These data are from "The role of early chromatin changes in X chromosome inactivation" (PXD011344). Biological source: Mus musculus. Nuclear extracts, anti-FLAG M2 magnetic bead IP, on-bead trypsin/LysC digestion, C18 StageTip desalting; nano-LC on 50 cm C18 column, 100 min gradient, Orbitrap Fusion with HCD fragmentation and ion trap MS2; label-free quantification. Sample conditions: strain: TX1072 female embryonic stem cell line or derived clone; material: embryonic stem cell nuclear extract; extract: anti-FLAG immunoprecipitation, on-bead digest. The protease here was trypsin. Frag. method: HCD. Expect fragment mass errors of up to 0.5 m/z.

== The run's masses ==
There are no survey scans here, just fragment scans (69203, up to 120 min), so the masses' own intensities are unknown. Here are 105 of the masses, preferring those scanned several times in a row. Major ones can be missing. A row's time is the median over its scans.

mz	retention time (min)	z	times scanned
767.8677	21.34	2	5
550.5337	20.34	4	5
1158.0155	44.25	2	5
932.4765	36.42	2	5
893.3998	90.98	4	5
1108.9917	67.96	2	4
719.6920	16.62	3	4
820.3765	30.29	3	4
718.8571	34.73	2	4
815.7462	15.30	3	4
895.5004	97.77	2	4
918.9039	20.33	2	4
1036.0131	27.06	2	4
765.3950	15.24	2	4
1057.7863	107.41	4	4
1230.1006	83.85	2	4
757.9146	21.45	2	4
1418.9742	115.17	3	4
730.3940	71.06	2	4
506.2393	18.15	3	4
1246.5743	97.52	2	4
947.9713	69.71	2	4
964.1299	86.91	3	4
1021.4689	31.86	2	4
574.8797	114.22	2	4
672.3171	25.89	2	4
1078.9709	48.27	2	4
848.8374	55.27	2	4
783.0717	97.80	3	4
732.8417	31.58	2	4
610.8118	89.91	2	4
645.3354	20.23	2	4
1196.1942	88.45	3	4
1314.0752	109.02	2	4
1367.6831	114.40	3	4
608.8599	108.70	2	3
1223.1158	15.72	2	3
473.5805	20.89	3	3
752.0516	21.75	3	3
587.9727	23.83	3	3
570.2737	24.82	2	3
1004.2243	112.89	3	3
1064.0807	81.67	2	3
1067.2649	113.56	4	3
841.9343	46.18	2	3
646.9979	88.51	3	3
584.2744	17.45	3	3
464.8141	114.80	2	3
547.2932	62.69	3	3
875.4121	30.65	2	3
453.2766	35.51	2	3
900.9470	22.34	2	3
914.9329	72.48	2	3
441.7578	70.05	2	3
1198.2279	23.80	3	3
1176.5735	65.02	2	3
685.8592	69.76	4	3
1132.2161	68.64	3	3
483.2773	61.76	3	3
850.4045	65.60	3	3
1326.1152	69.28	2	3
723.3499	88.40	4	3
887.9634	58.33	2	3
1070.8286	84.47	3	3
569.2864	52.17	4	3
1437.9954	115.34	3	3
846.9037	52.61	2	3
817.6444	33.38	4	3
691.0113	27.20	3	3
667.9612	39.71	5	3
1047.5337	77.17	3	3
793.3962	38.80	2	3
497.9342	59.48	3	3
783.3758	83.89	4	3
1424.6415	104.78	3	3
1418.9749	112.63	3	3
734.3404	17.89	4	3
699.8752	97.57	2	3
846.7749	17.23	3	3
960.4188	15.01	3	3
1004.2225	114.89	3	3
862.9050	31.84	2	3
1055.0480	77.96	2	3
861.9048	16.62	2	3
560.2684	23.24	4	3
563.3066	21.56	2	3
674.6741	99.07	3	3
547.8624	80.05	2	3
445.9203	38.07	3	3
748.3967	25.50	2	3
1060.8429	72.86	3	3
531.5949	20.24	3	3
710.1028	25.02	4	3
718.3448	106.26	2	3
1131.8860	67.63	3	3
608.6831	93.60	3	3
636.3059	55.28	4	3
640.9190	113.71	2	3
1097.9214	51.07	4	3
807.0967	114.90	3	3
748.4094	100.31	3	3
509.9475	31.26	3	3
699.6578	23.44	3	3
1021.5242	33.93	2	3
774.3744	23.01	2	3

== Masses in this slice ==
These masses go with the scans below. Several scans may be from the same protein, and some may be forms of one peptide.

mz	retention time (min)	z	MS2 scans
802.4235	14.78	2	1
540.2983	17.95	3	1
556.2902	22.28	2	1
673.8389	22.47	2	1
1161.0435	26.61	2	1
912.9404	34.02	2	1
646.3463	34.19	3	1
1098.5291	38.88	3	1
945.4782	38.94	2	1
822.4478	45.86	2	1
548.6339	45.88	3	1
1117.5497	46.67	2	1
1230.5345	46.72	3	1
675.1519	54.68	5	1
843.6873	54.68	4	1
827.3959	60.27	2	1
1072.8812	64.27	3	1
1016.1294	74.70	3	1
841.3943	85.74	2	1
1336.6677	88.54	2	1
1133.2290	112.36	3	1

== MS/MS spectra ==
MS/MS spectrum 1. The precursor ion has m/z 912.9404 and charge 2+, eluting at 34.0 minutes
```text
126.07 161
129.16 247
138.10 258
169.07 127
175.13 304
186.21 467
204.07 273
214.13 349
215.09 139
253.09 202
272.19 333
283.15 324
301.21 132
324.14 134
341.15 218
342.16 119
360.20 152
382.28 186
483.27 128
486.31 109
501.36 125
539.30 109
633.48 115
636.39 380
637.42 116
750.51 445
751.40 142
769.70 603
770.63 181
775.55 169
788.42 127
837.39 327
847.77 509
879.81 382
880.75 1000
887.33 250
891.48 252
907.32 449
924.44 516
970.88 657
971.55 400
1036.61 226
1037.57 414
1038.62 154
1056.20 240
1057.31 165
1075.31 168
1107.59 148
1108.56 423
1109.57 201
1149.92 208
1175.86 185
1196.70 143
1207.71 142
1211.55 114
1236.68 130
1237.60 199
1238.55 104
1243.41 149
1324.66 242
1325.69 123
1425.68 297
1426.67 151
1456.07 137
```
Fragment annotation: 924.44 y8, 186.21 a2, 750.51 y6, 1108.56 y10, 1037.57 y9, 636.39 y5, 214.13 b2, 272.19 y2-NH3, 837.39 y7, 283.15 b3-H2O, 175.13 y1, 1425.68 y13, 1324.66 y12, 1109.57 y10 iso1, 1237.60 y11, 382.28 b4-H2O, 1038.62 y9 iso1, 1426.67 y13 iso1, 751.40 y6 iso1, 301.21 b3, 483.27 b5-H2O, 788.42 b8, 501.36 b5, 1325.69 y12 iso1, 637.42 y5 iso1, 539.30 y4, 1238.55 y11 iso1
ID: NVSVTSEALSSNPSYNR
ID confidence: firm, 99%

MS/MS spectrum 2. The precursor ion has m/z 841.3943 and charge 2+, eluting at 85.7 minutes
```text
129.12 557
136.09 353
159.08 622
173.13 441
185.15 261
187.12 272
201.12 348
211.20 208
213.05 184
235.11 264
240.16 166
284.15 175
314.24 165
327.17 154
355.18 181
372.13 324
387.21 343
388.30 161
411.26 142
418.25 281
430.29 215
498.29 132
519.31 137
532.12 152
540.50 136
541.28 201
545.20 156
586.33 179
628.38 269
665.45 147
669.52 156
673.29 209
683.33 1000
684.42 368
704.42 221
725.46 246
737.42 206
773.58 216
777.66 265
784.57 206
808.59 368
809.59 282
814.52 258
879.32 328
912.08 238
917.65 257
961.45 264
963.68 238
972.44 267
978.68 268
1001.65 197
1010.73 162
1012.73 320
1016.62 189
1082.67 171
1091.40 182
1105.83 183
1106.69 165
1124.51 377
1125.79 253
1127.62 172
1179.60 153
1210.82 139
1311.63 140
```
Fragment annotation: 683.33 y7, 159.08 W immonium, 129.12 y1-H2O, 1124.51 y10, 684.42 y7 iso1, 136.09 Y immonium, 372.13 b3, 418.25 y4, 961.45 y9, 814.52 y8, 541.28 b4-NH3, 355.18 b3-NH3, 586.33 y6
ID: QGWWYFMPPAPSSK
ID confidence: firm, 99%

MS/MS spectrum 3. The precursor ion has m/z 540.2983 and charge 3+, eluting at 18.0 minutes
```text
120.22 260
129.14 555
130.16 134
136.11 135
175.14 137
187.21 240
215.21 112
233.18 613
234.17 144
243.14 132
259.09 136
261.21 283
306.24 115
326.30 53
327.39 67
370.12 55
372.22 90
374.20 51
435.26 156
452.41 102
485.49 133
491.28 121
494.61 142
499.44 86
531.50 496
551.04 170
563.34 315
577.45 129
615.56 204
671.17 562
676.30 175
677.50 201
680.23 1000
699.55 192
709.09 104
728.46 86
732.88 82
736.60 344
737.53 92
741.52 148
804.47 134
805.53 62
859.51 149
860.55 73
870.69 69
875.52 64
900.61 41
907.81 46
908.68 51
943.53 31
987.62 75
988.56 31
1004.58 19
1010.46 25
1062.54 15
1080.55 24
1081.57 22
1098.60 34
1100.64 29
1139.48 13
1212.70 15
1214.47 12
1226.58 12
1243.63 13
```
Fragment annotation: 680.23 y11++ or b11++, 233.18 a2, 671.17 b11-H2O++ or y11-H2O++, 129.14 y1-H2O, 736.60 y12++, 261.21 y2 or b2, 120.22 F immonium, 615.56 y10++, 551.04 y9++, 859.51 y7, 494.61 y8++, 243.14 b2-H2O or y2-H2O, 491.28 a4 or y12+++, 987.62 y8, 860.55 y7 iso1, 374.20 y3, 988.56 y8 iso1, 1100.64 y9
ID: FLEEIKNQDKLNK
ID confidence: firm, 99%

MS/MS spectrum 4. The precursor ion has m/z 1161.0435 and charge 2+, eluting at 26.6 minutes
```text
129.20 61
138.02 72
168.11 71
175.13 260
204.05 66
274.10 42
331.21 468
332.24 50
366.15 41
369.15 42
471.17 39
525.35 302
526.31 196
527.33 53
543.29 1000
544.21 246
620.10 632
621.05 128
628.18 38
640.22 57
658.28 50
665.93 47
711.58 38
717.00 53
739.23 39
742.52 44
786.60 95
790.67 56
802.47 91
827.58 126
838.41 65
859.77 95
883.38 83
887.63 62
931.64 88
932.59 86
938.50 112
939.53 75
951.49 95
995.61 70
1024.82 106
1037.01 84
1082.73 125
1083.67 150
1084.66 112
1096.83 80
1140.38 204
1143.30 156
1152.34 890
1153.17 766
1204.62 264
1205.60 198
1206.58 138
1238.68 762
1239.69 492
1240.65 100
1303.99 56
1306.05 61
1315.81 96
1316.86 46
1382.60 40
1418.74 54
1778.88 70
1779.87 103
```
Fragment annotation: 543.29 y4, 1152.34 p-H2O++, 331.21 y2, 525.35 y4-H2O, 175.13 y1, 544.21 y4 iso1, 938.50 b18++, 1024.82 y19++, 859.77 y16++, 951.49 b8, 802.47 y7, 931.64 y18++, 1778.88 b17, 640.22 y5-H2O, 658.28 y5, 274.10 b2, 1382.60 b13
ID: WSWGSPLHGSSSIHSGDPDRR
ID confidence: firm, 98%

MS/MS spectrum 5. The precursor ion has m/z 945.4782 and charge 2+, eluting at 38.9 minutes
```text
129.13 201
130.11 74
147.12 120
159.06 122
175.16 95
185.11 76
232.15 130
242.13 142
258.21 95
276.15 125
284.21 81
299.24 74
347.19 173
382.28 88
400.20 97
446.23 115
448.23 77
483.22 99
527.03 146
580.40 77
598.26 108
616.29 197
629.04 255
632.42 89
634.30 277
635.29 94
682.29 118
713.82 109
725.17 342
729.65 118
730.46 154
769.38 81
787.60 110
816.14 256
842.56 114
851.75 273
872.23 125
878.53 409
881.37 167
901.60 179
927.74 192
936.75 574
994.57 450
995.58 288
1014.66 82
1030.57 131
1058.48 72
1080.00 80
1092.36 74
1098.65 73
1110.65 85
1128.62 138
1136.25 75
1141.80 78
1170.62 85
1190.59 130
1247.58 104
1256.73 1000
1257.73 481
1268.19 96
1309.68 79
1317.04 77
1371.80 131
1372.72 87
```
Fragment annotation: 1256.73 y11, 936.75 p-H2O++, 1257.73 y11 iso1, 634.30 b7, 851.75 y16++, 816.14 y15++, 629.04 y11++, 129.13 y1-H2O, 616.29 b7-H2O, 901.60 y8, 347.19 y3, 242.13 b3-H2O, 1371.80 y12, 1030.57 y9, 232.15 a3, 276.15 y2, 147.12 y1, 787.60 y14++, 400.20 b5-H2O, 258.21 y2-H2O, 635.29 b7 iso1, 1372.72 y12 iso1, 1141.80 y10-H2O, 580.40 y10++, 299.24 b4-H2O
ID: TSAGTTDPEEATRLLAEK
ID confidence: firm, 99%

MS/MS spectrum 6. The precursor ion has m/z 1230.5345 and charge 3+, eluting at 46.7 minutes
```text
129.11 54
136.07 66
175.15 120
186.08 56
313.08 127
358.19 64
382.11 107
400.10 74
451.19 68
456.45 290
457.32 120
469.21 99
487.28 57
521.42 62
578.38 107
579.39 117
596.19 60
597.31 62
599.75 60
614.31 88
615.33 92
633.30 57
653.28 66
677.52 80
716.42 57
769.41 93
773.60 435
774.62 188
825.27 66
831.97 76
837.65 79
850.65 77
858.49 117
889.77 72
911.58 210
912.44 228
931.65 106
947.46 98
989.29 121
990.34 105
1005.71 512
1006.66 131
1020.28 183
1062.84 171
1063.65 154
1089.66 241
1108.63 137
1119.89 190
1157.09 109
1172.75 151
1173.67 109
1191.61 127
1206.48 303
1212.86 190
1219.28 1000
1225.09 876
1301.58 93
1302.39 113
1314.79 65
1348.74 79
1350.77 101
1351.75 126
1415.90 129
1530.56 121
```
Fragment annotation: 1005.71 b20-H2O++, 773.60 y14++, 456.45 y8++, 911.58 y8, 1062.84 y20++ or y29+++, 1172.75 y22++, 313.08 b4-NH3, 989.29 b10, 175.15 y1, 578.38 y5, 1350.77 y25++, 615.33 b7-NH3, 614.31 b7-H2O, 677.52 y6, 400.10 b5-NH3, 825.27 y23+++, 136.07 Y immonium, 599.75 y11++, 487.28 b6-NH3, 186.08 b2
ID: QGSGSSQPMEVQEGYGFGSDDPYSSAEPHVSGMKR picked at isotope +1
ID confidence: fair, 65%
Could also be: QGSGSSQPMEVQ[+0.9840]EGYGFGSDDPYSSAEPHVSGMKR, speculative, 15%

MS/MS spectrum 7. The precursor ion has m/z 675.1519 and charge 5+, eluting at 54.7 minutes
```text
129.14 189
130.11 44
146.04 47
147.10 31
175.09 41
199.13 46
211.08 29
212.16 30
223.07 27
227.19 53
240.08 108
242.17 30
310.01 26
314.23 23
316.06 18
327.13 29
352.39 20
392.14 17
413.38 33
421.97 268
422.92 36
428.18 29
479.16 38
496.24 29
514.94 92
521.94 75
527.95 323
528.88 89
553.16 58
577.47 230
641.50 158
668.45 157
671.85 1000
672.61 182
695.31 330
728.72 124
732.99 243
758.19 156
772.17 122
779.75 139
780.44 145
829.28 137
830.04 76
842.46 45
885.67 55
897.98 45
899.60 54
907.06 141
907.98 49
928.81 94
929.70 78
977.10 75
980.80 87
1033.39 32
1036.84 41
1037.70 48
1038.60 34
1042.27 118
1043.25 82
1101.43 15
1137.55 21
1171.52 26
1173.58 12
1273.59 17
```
Fragment annotation: 671.85 p-H2O^5, 695.31 y19+++, 527.95 y10++, 421.97 y8++ or b8-H2O++, 577.47 y11++, 129.14 b2++, 641.50 y12++, 758.19 b14++, 907.06 b17-H2O++, 829.28 y15++, 728.72 y20+++, 1042.27 y19++, 240.08 b2-NH3, 928.81 y25+++ or y17++, 980.80 b18-H2O++ or b18-NH3++, 553.16 y15+++, 885.67 y16++, 175.09 y1, 327.13 b3-NH3, 428.18 b4-NH3, 1171.52 b11-NH3, 314.23 y2-NH3
ID: QQSTGSDRLSQTPESLDFLKVPDQGVAGVRR
ID confidence: good, 90%

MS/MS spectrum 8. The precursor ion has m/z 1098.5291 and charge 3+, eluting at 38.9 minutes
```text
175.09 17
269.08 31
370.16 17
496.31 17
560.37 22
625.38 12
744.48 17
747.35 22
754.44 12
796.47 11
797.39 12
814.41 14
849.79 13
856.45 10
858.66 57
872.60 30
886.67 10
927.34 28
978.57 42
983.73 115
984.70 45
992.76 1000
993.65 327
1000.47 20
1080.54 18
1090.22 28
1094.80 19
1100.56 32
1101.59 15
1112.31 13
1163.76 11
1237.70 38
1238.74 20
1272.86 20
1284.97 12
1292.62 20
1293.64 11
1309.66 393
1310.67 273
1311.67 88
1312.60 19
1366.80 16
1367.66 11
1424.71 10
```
Fragment annotation: no ion series assigned
ID: no confident match

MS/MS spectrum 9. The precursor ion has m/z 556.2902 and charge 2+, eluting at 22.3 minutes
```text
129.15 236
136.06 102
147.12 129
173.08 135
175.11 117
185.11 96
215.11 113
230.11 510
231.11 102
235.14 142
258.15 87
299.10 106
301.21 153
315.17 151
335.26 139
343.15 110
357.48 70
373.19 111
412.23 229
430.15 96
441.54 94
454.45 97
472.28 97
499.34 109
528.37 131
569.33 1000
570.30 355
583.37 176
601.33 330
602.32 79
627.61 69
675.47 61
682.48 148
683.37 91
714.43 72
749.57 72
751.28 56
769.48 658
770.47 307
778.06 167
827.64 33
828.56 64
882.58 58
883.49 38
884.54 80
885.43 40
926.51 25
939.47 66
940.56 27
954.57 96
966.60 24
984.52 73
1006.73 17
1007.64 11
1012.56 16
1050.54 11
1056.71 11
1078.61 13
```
Fragment annotation: 769.48 y7, 230.11 b3, 601.33 y5, 770.47 y7 iso1, 583.37 y5-H2O, 301.21 y5++, 315.17 a4, 173.08 b2, 343.15 b4 or y3, 472.28 y4, 602.32 y5 iso1, 939.47 y9, 882.58 y8, 883.49 y8 iso1, 940.56 y9 iso1
ID: ATGLAPEEPGR[+14.0157]
ID confidence: tentative, 45%
Could also be: ATGLAPEE[+14.0157]PGR, speculative, 25%

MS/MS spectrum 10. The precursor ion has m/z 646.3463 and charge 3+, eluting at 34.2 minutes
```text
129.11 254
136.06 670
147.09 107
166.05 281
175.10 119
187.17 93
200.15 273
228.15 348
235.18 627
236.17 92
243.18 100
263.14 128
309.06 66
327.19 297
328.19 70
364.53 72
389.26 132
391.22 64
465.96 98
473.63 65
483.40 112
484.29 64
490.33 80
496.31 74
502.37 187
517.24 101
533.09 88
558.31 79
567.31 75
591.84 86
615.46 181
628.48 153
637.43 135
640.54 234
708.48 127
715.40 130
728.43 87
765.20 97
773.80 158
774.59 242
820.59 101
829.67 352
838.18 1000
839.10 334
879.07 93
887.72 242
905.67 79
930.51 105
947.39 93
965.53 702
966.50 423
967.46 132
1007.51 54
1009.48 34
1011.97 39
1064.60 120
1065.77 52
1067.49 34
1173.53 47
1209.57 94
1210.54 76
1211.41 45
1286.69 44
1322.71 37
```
Fragment annotation: 838.18 y14++, 136.06 Y immonium, 235.18 a2, 129.11 y1-H2O, 887.72 y15++, 640.54 p-H2O+++, 502.37 y4, 615.46 y5, 773.80 y13++, 389.26 y3, 263.14 b2, 708.48 y12++, 147.09 y1, 930.51 y8, 465.96 y8++, 1209.57 b10, 728.43 y6, 1210.54 b10 iso1, 391.22 b3, 1007.51 b8, 1322.71 b11
ID: YVQMREEASDLLLNKK
ID confidence: firm, 99%

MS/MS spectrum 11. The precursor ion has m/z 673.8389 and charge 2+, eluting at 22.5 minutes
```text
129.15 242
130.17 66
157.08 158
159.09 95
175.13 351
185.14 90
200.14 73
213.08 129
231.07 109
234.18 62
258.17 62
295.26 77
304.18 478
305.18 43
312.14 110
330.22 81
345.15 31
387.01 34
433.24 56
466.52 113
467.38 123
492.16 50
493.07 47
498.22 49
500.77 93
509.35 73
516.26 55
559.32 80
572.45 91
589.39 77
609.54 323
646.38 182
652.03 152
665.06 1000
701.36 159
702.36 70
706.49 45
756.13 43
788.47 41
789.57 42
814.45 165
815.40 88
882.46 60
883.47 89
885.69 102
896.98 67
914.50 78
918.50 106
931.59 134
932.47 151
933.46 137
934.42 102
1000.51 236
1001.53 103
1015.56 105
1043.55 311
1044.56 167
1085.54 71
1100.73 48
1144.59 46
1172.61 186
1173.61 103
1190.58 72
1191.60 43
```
Fragment annotation: 665.06 p-H2O++, 304.18 y2, 175.13 y1, 609.54 y9++, 1043.55 b8, 1000.51 y7-NH3, 1172.61 b9, 1044.56 b8 iso1, 814.45 y6-NH3, 701.36 y5-NH3, 157.08 y1-H2O, 213.08 b2-H2O, 312.14 b3-H2O, 231.07 b2, 1015.56 a8, 1173.61 b9 iso1, 1001.53 y7-NH3 iso1, 159.09 W immonium, 815.40 y6-NH3 iso1, 330.22 b3, 914.50 b7, 589.39 y4, 509.35 y7++, 702.36 y5-NH3 iso1, 433.24 y3, 516.26 b4, 498.22 b4-H2O, 1144.59 a9
ID: ETVWLEREER
ID confidence: firm, 99%

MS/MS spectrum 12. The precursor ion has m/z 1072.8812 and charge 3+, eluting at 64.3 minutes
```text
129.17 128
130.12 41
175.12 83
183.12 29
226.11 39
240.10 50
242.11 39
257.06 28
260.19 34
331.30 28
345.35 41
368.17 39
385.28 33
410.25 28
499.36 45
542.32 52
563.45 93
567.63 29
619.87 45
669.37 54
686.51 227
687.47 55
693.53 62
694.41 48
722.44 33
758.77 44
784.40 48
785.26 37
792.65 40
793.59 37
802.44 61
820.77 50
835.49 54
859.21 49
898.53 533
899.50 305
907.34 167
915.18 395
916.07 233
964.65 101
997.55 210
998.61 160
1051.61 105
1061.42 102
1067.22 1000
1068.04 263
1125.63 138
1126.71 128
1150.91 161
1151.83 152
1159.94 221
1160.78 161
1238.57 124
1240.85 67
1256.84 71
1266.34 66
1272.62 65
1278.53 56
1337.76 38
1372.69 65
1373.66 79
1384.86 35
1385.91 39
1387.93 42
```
Fragment annotation: 1067.22 p-H2O+++, 898.53 y9, 915.18 y17++, 899.50 y9 iso1, 686.51 y7, 1159.94 b21++, 997.55 y10, 907.34 b17-H2O++ or y17-NH3++, 998.61 y10 iso1, 1125.63 y11, 1238.57 y12, 1061.42 b10, 563.45 y11++, 175.12 y1, 1256.84 y23++, 1266.34 b23++, 1272.62 b12-H2O, 693.53 y13++, 802.44 b15++, 687.47 y7 iso1, 669.37 y7-NH3, 240.10 b2-H2O, 859.21 b16++, 784.40 y8-NH3, 499.36 y10++, 619.87 y12++, 1385.91 y13, 385.28 y4-NH3, 257.06 y2-NH3, 331.30 y3
ID: Q[+0.9840]QSTGSDRLSQTPESLDFLKVPDQGVAGVR
ID confidence: tentative, 40%
Could also be: QQ[+0.9840]STGSDRLSQTPESLDFLKVPDQGVAGVR, speculative, 25%; QQSTGSDRLSQTPESLDFLKVPDQGVAGVR picked at isotope +1, speculative, 20%

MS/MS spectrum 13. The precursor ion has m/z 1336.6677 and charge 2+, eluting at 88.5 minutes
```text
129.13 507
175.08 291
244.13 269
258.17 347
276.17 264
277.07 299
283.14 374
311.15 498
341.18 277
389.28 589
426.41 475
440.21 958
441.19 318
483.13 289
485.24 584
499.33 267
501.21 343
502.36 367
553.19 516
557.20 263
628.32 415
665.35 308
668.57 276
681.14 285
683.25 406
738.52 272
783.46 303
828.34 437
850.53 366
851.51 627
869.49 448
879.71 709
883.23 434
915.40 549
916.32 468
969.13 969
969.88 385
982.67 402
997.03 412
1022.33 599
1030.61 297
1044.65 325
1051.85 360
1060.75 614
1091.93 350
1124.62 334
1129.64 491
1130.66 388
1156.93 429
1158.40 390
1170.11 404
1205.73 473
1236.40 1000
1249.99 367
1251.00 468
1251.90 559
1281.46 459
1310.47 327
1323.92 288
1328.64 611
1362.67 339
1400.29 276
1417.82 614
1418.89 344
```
Fragment annotation: 440.21 b3, 879.71 y17++, 1417.82 y13, 1060.75 y20++, 389.28 y3, 915.40 b7, 553.19 b4, 129.13 y1-H2O, 311.15 b2, 1205.73 y11, 828.34 b6, 283.14 a2, 502.36 y4, 850.53 y7, 1418.89 y13 iso1, 441.19 b3 iso1, 276.17 y2
ID: YFEIQFSPGGEPDGGKISNFLLEK
ID confidence: firm, 99%

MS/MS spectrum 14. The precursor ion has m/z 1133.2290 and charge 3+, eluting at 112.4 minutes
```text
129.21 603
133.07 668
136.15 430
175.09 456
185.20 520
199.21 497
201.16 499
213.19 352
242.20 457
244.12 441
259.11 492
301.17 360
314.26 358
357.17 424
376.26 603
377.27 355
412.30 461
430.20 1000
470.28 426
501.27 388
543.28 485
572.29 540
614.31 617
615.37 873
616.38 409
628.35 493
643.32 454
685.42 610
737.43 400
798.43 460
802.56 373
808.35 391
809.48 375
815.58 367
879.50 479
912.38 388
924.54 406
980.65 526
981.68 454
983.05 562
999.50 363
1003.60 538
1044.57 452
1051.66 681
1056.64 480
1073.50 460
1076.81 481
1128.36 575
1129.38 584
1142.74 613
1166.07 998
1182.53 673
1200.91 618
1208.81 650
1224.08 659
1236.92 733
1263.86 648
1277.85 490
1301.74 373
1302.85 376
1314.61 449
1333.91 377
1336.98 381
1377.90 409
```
Fragment annotation: no ion series assigned
ID: unknown

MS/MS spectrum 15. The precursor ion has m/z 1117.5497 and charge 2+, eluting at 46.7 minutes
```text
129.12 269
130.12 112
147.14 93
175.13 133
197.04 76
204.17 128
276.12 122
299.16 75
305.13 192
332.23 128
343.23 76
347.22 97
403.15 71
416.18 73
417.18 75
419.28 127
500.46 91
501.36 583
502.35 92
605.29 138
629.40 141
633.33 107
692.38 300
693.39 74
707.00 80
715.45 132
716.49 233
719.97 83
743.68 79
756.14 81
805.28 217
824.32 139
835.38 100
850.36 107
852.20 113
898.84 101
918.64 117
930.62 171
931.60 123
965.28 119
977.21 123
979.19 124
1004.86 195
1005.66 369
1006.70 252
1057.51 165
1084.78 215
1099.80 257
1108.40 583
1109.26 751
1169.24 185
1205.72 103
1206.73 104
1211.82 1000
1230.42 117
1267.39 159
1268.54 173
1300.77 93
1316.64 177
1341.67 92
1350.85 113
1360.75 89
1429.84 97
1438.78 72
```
Fragment annotation: 1108.40 p-H2O++, 692.38 y8, 129.12 y1-H2O, 805.28 y9, 1316.64 b11, 605.29 y7, 715.45 a6 or b12++, 332.23 y4, 204.17 y2, 419.28 y5, 918.64 y10, 1429.84 b12, 147.14 y1, 743.68 b6, 693.39 y8 iso1
ID: NMIIDRENQCVIISGESGAGK
ID confidence: firm, 99%

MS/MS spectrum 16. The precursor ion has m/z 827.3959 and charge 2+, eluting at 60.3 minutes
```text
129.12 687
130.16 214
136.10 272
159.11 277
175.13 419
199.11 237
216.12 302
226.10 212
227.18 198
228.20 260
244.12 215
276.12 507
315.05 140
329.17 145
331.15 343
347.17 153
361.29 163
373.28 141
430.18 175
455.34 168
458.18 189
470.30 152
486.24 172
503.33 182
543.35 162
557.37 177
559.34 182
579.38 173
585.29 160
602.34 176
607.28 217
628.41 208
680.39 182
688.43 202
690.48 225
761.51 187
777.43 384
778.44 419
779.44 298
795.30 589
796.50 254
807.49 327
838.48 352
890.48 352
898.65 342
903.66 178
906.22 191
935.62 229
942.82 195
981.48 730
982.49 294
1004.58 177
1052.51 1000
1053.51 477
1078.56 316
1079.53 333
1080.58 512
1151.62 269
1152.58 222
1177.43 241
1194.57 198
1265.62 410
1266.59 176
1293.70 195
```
Fragment annotation: 1052.51 y9, 981.48 y8, 795.30 y7, 276.12 b3 or y2, 1053.51 y9 iso1, 175.13 y1, 1265.62 y11, 982.49 y8 iso1, 159.11 W immonium, 1151.62 y10, 796.50 y7 iso1, 1152.58 y10 iso1, 503.33 b5, 602.34 b6, 1266.59 y11 iso1, 579.38 y5, 486.24 b5-NH3, 361.29 a4, 585.29 b6-NH3
ID: FAGLNVAWSESSETR
ID confidence: firm, 99%

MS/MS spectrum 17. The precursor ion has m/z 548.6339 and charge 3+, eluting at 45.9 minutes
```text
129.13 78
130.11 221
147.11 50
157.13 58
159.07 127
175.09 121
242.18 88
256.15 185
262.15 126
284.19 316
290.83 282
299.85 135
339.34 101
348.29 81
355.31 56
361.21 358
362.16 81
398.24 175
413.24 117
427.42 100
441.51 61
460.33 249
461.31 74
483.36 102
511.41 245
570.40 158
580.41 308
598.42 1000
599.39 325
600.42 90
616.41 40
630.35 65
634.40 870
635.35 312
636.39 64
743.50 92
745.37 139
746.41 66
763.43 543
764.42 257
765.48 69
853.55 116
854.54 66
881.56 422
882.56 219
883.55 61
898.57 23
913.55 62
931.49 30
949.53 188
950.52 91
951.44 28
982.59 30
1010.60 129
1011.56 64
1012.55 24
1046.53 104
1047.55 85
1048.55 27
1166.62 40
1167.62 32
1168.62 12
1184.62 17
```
Fragment annotation: 598.42 b5, 634.40 y6, 763.43 y7, 881.56 b7, 361.21 y3, 599.39 b5 iso1, 635.35 y6 iso1, 580.41 b5-H2O, 764.42 y7 iso1, 460.33 y4, 511.41 b4, 882.56 b7 iso1, 949.53 y8, 256.15 b4++, 398.24 b3, 570.40 a5, 745.37 y7-H2O, 299.85 b5++, 1010.60 b8, 159.07 W immonium, 262.15 y2, 175.09 y1, 1046.53 y9, 483.36 a4, 950.52 y8 iso1, 242.18 a2, 1047.55 y9 iso1, 362.16 y3 iso1, 348.29 b6++, 129.13 a1, 461.31 y4 iso1, 1011.56 b8 iso1, 441.51 b7++, 157.13 y1-H2O, 1166.62 b10-H2O, 616.41 y6-H2O, 931.49 y8-H2O, 1184.62 b10
ID: RLQLSPWESSVVSR
ID confidence: firm, 99%

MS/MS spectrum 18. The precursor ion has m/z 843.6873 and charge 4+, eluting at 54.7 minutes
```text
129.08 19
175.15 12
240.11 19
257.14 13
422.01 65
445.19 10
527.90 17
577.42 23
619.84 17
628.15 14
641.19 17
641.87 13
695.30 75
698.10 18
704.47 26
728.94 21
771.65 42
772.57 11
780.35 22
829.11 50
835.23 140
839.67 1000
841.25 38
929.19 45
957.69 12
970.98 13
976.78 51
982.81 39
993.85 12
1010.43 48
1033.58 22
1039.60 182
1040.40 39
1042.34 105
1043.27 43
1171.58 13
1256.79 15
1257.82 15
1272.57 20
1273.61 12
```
Same neutral mass as scan 7, in a different charge state and at about the same time. Shared peaks include that scan's y11++, y15++, y19++, y19+++ and y20+++.
Fragment annotation: 1039.60 y29+++, 1042.34 y19++, 695.30 y19+++, 976.78 y27+++, 829.11 y15++, 1010.43 y28+++, 929.19 y17++, 704.47 b7, 577.42 y11++, 728.94 y20+++
ID: QQSTGSDRLSQTPESLDFLKVPDQGVAGVRR
ID confidence: firm, 99%

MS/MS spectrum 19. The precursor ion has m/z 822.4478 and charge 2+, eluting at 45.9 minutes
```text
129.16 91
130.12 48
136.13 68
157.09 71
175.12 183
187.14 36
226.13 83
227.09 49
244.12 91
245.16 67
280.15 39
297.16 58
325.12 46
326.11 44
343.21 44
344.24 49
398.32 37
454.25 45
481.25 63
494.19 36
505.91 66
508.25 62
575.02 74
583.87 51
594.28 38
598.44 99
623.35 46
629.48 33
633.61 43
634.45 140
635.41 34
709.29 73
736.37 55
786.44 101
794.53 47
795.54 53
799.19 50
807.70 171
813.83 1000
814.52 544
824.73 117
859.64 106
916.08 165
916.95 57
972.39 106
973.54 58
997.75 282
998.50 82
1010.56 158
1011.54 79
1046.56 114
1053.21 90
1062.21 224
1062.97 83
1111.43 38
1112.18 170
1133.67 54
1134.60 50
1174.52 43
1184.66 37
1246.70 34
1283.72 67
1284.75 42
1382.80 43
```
Same neutral mass as scan 17, in a different charge state and at about the same time. The peaks in common include scan 17's b3, b5, b8, b10, y1, y6 and y9.
Fragment annotation: 813.83 p-H2O++, 175.12 y1, 1010.56 b8, 634.45 y6, 1046.56 y9, 598.44 b5, 129.16 a1, 244.12 y2-H2O, 1011.54 b8 iso1, 157.09 y1-H2O, 1283.72 b11, 1133.67 y10, 344.24 y3-NH3, 343.21 y3-H2O, 1382.80 b12, 1284.75 b11 iso1, 1184.66 b10, 398.32 b3, 1246.70 y11, 635.41 y6 iso1
ID: RLQLSPWESSVVSR
ID confidence: firm, 99%

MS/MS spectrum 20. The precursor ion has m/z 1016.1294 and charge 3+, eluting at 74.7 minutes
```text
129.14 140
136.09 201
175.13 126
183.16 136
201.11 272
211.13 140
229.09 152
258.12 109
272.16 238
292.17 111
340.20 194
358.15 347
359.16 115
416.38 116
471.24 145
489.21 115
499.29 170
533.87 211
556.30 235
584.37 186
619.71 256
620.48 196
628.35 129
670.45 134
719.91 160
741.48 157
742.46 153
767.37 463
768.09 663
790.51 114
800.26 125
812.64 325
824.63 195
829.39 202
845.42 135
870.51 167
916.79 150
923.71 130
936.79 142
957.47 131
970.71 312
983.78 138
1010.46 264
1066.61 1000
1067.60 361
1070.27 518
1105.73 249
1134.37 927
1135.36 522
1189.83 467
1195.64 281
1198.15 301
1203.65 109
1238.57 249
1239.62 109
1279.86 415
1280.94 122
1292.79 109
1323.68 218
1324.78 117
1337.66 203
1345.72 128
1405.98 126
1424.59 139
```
Fragment annotation: 1134.37 y20++, 1070.27 y18++, 767.37 y13++, 1279.86 y22++, 358.15 b3, 970.71 y16++, 1198.15 y21++, 201.11 a2, 1010.46 p-H2O+++, 1105.73 y19++, 556.30 y4, 136.09 Y immonium, 824.63 y14++, 340.20 b3-H2O, 229.09 b2, 471.24 b4-H2O, 211.13 b2-H2O, 845.42 b15-H2O++, 670.45 y11++, 175.13 y1, 359.16 b3 iso1, 489.21 b4
ID: EVEMYQGAAQYENPPHIYALADSMYR
ID confidence: firm, 99%

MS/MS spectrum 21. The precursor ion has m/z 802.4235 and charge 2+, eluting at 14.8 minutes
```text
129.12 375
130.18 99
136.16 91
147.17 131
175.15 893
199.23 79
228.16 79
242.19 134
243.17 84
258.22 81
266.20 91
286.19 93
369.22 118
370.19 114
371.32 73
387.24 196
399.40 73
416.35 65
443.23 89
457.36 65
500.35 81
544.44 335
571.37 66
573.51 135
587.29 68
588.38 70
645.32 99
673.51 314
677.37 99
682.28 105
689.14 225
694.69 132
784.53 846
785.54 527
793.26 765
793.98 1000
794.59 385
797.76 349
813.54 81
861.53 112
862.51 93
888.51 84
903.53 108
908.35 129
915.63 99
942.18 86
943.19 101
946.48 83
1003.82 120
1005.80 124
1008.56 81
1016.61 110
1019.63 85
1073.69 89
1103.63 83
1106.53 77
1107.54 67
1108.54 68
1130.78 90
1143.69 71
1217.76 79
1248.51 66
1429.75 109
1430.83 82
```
Fragment annotation: 175.15 y1, 793.26 p-H2O++, 129.12 a1, 387.24 y3, 242.19 a2, 369.22 y3-H2O, 1016.61 b10, 1429.75 b14, 903.53 b9, 915.63 y8, 1130.78 b11, 1073.69 y10, 1430.83 b14 iso1, 1217.76 b12, 1143.69 y11-NH3, 588.38 y5, 571.37 y5-NH3, 416.35 a4, 457.36 y4-NH3
ID: RLSSSSATLLNSPDR
ID confidence: firm, 99%

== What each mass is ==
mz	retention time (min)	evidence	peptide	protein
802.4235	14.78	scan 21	RLSSSSATLLNSPDR	Map7
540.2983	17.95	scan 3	FLEEIKNQDKLNK	Cntrl
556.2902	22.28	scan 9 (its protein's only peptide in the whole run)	ATGLAPEEPGR[+14.0157] (only a guess)	Mex3c, if the peptide is right (rests on one peptide)
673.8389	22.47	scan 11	ETVWLEREER	Map7
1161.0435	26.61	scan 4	WSWGSPLHGSSSIHSGDPDRR	Map7
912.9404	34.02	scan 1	NVSVTSEALSSNPSYNR	Secisbp2
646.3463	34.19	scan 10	YVQMREEASDLLLNKK	Myo1e
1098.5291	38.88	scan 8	unassigned	-
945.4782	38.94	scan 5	TSAGTTDPEEATRLLAEK	Map7
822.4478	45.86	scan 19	RLQLSPWESSVVSR	Map7
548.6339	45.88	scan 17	RLQLSPWESSVVSR	Map7
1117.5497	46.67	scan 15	NMIIDRENQCVIISGESGAGK	Myo1e
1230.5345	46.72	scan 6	QGSGSSQPMEVQEGYGFGSDDPYSSAEPHVSGMKR picked at isotope +1 (uncertain)	Trim28, if the peptide is right
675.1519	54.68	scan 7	QQSTGSDRLSQTPESLDFLKVPDQGVAGVRR	Myo1e
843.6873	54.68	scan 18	QQSTGSDRLSQTPESLDFLKVPDQGVAGVRR	Myo1e
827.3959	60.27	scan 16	FAGLNVAWSESSETR	Secisbp2
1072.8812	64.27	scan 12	Q[+0.9840]QSTGSDRLSQTPESLDFLKVPDQGVAGVR (modification uncertain)	Myo1e
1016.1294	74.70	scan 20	EVEMYQGAAQYENPPHIYALADSMYR	Myo1e
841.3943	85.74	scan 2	QGWWYFMPPAPSSK	Cntrl
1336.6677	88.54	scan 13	YFEIQFSPGGEPDGGKISNFLLEK	Myo1e
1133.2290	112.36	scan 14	unassigned	-

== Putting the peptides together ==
- Scans 1 and 16: 2 peptides of Selenocysteine insertion sequence-binding protein 2 (Secisbp2, Q3U1C4). These scans cover residues 28-42 and 338-354 of its 858 residues.
- Scans 2 and 3: 2 peptides of Centriolin (Cntrl, A2AL36). These scans cover residues 296-308 and 1142-1155 of its 2334 residues.
- Scans 4, 5, 11, 17, 19 and 21: 5 peptides of Ensconsin (Map7, O88735). These scans cover residues 85-94, 160-180, 198-212, 215-228 and 452-469 of its 730 residues.
- Scans 7, 10, 12, 13, 15, 18 and 20: 6 peptides of Unconventional myosin-Ie (Myo1e, E9Q634). These scans cover residues 72-118, 173-196, 715-730 and 999-1029 of its 1107 residues.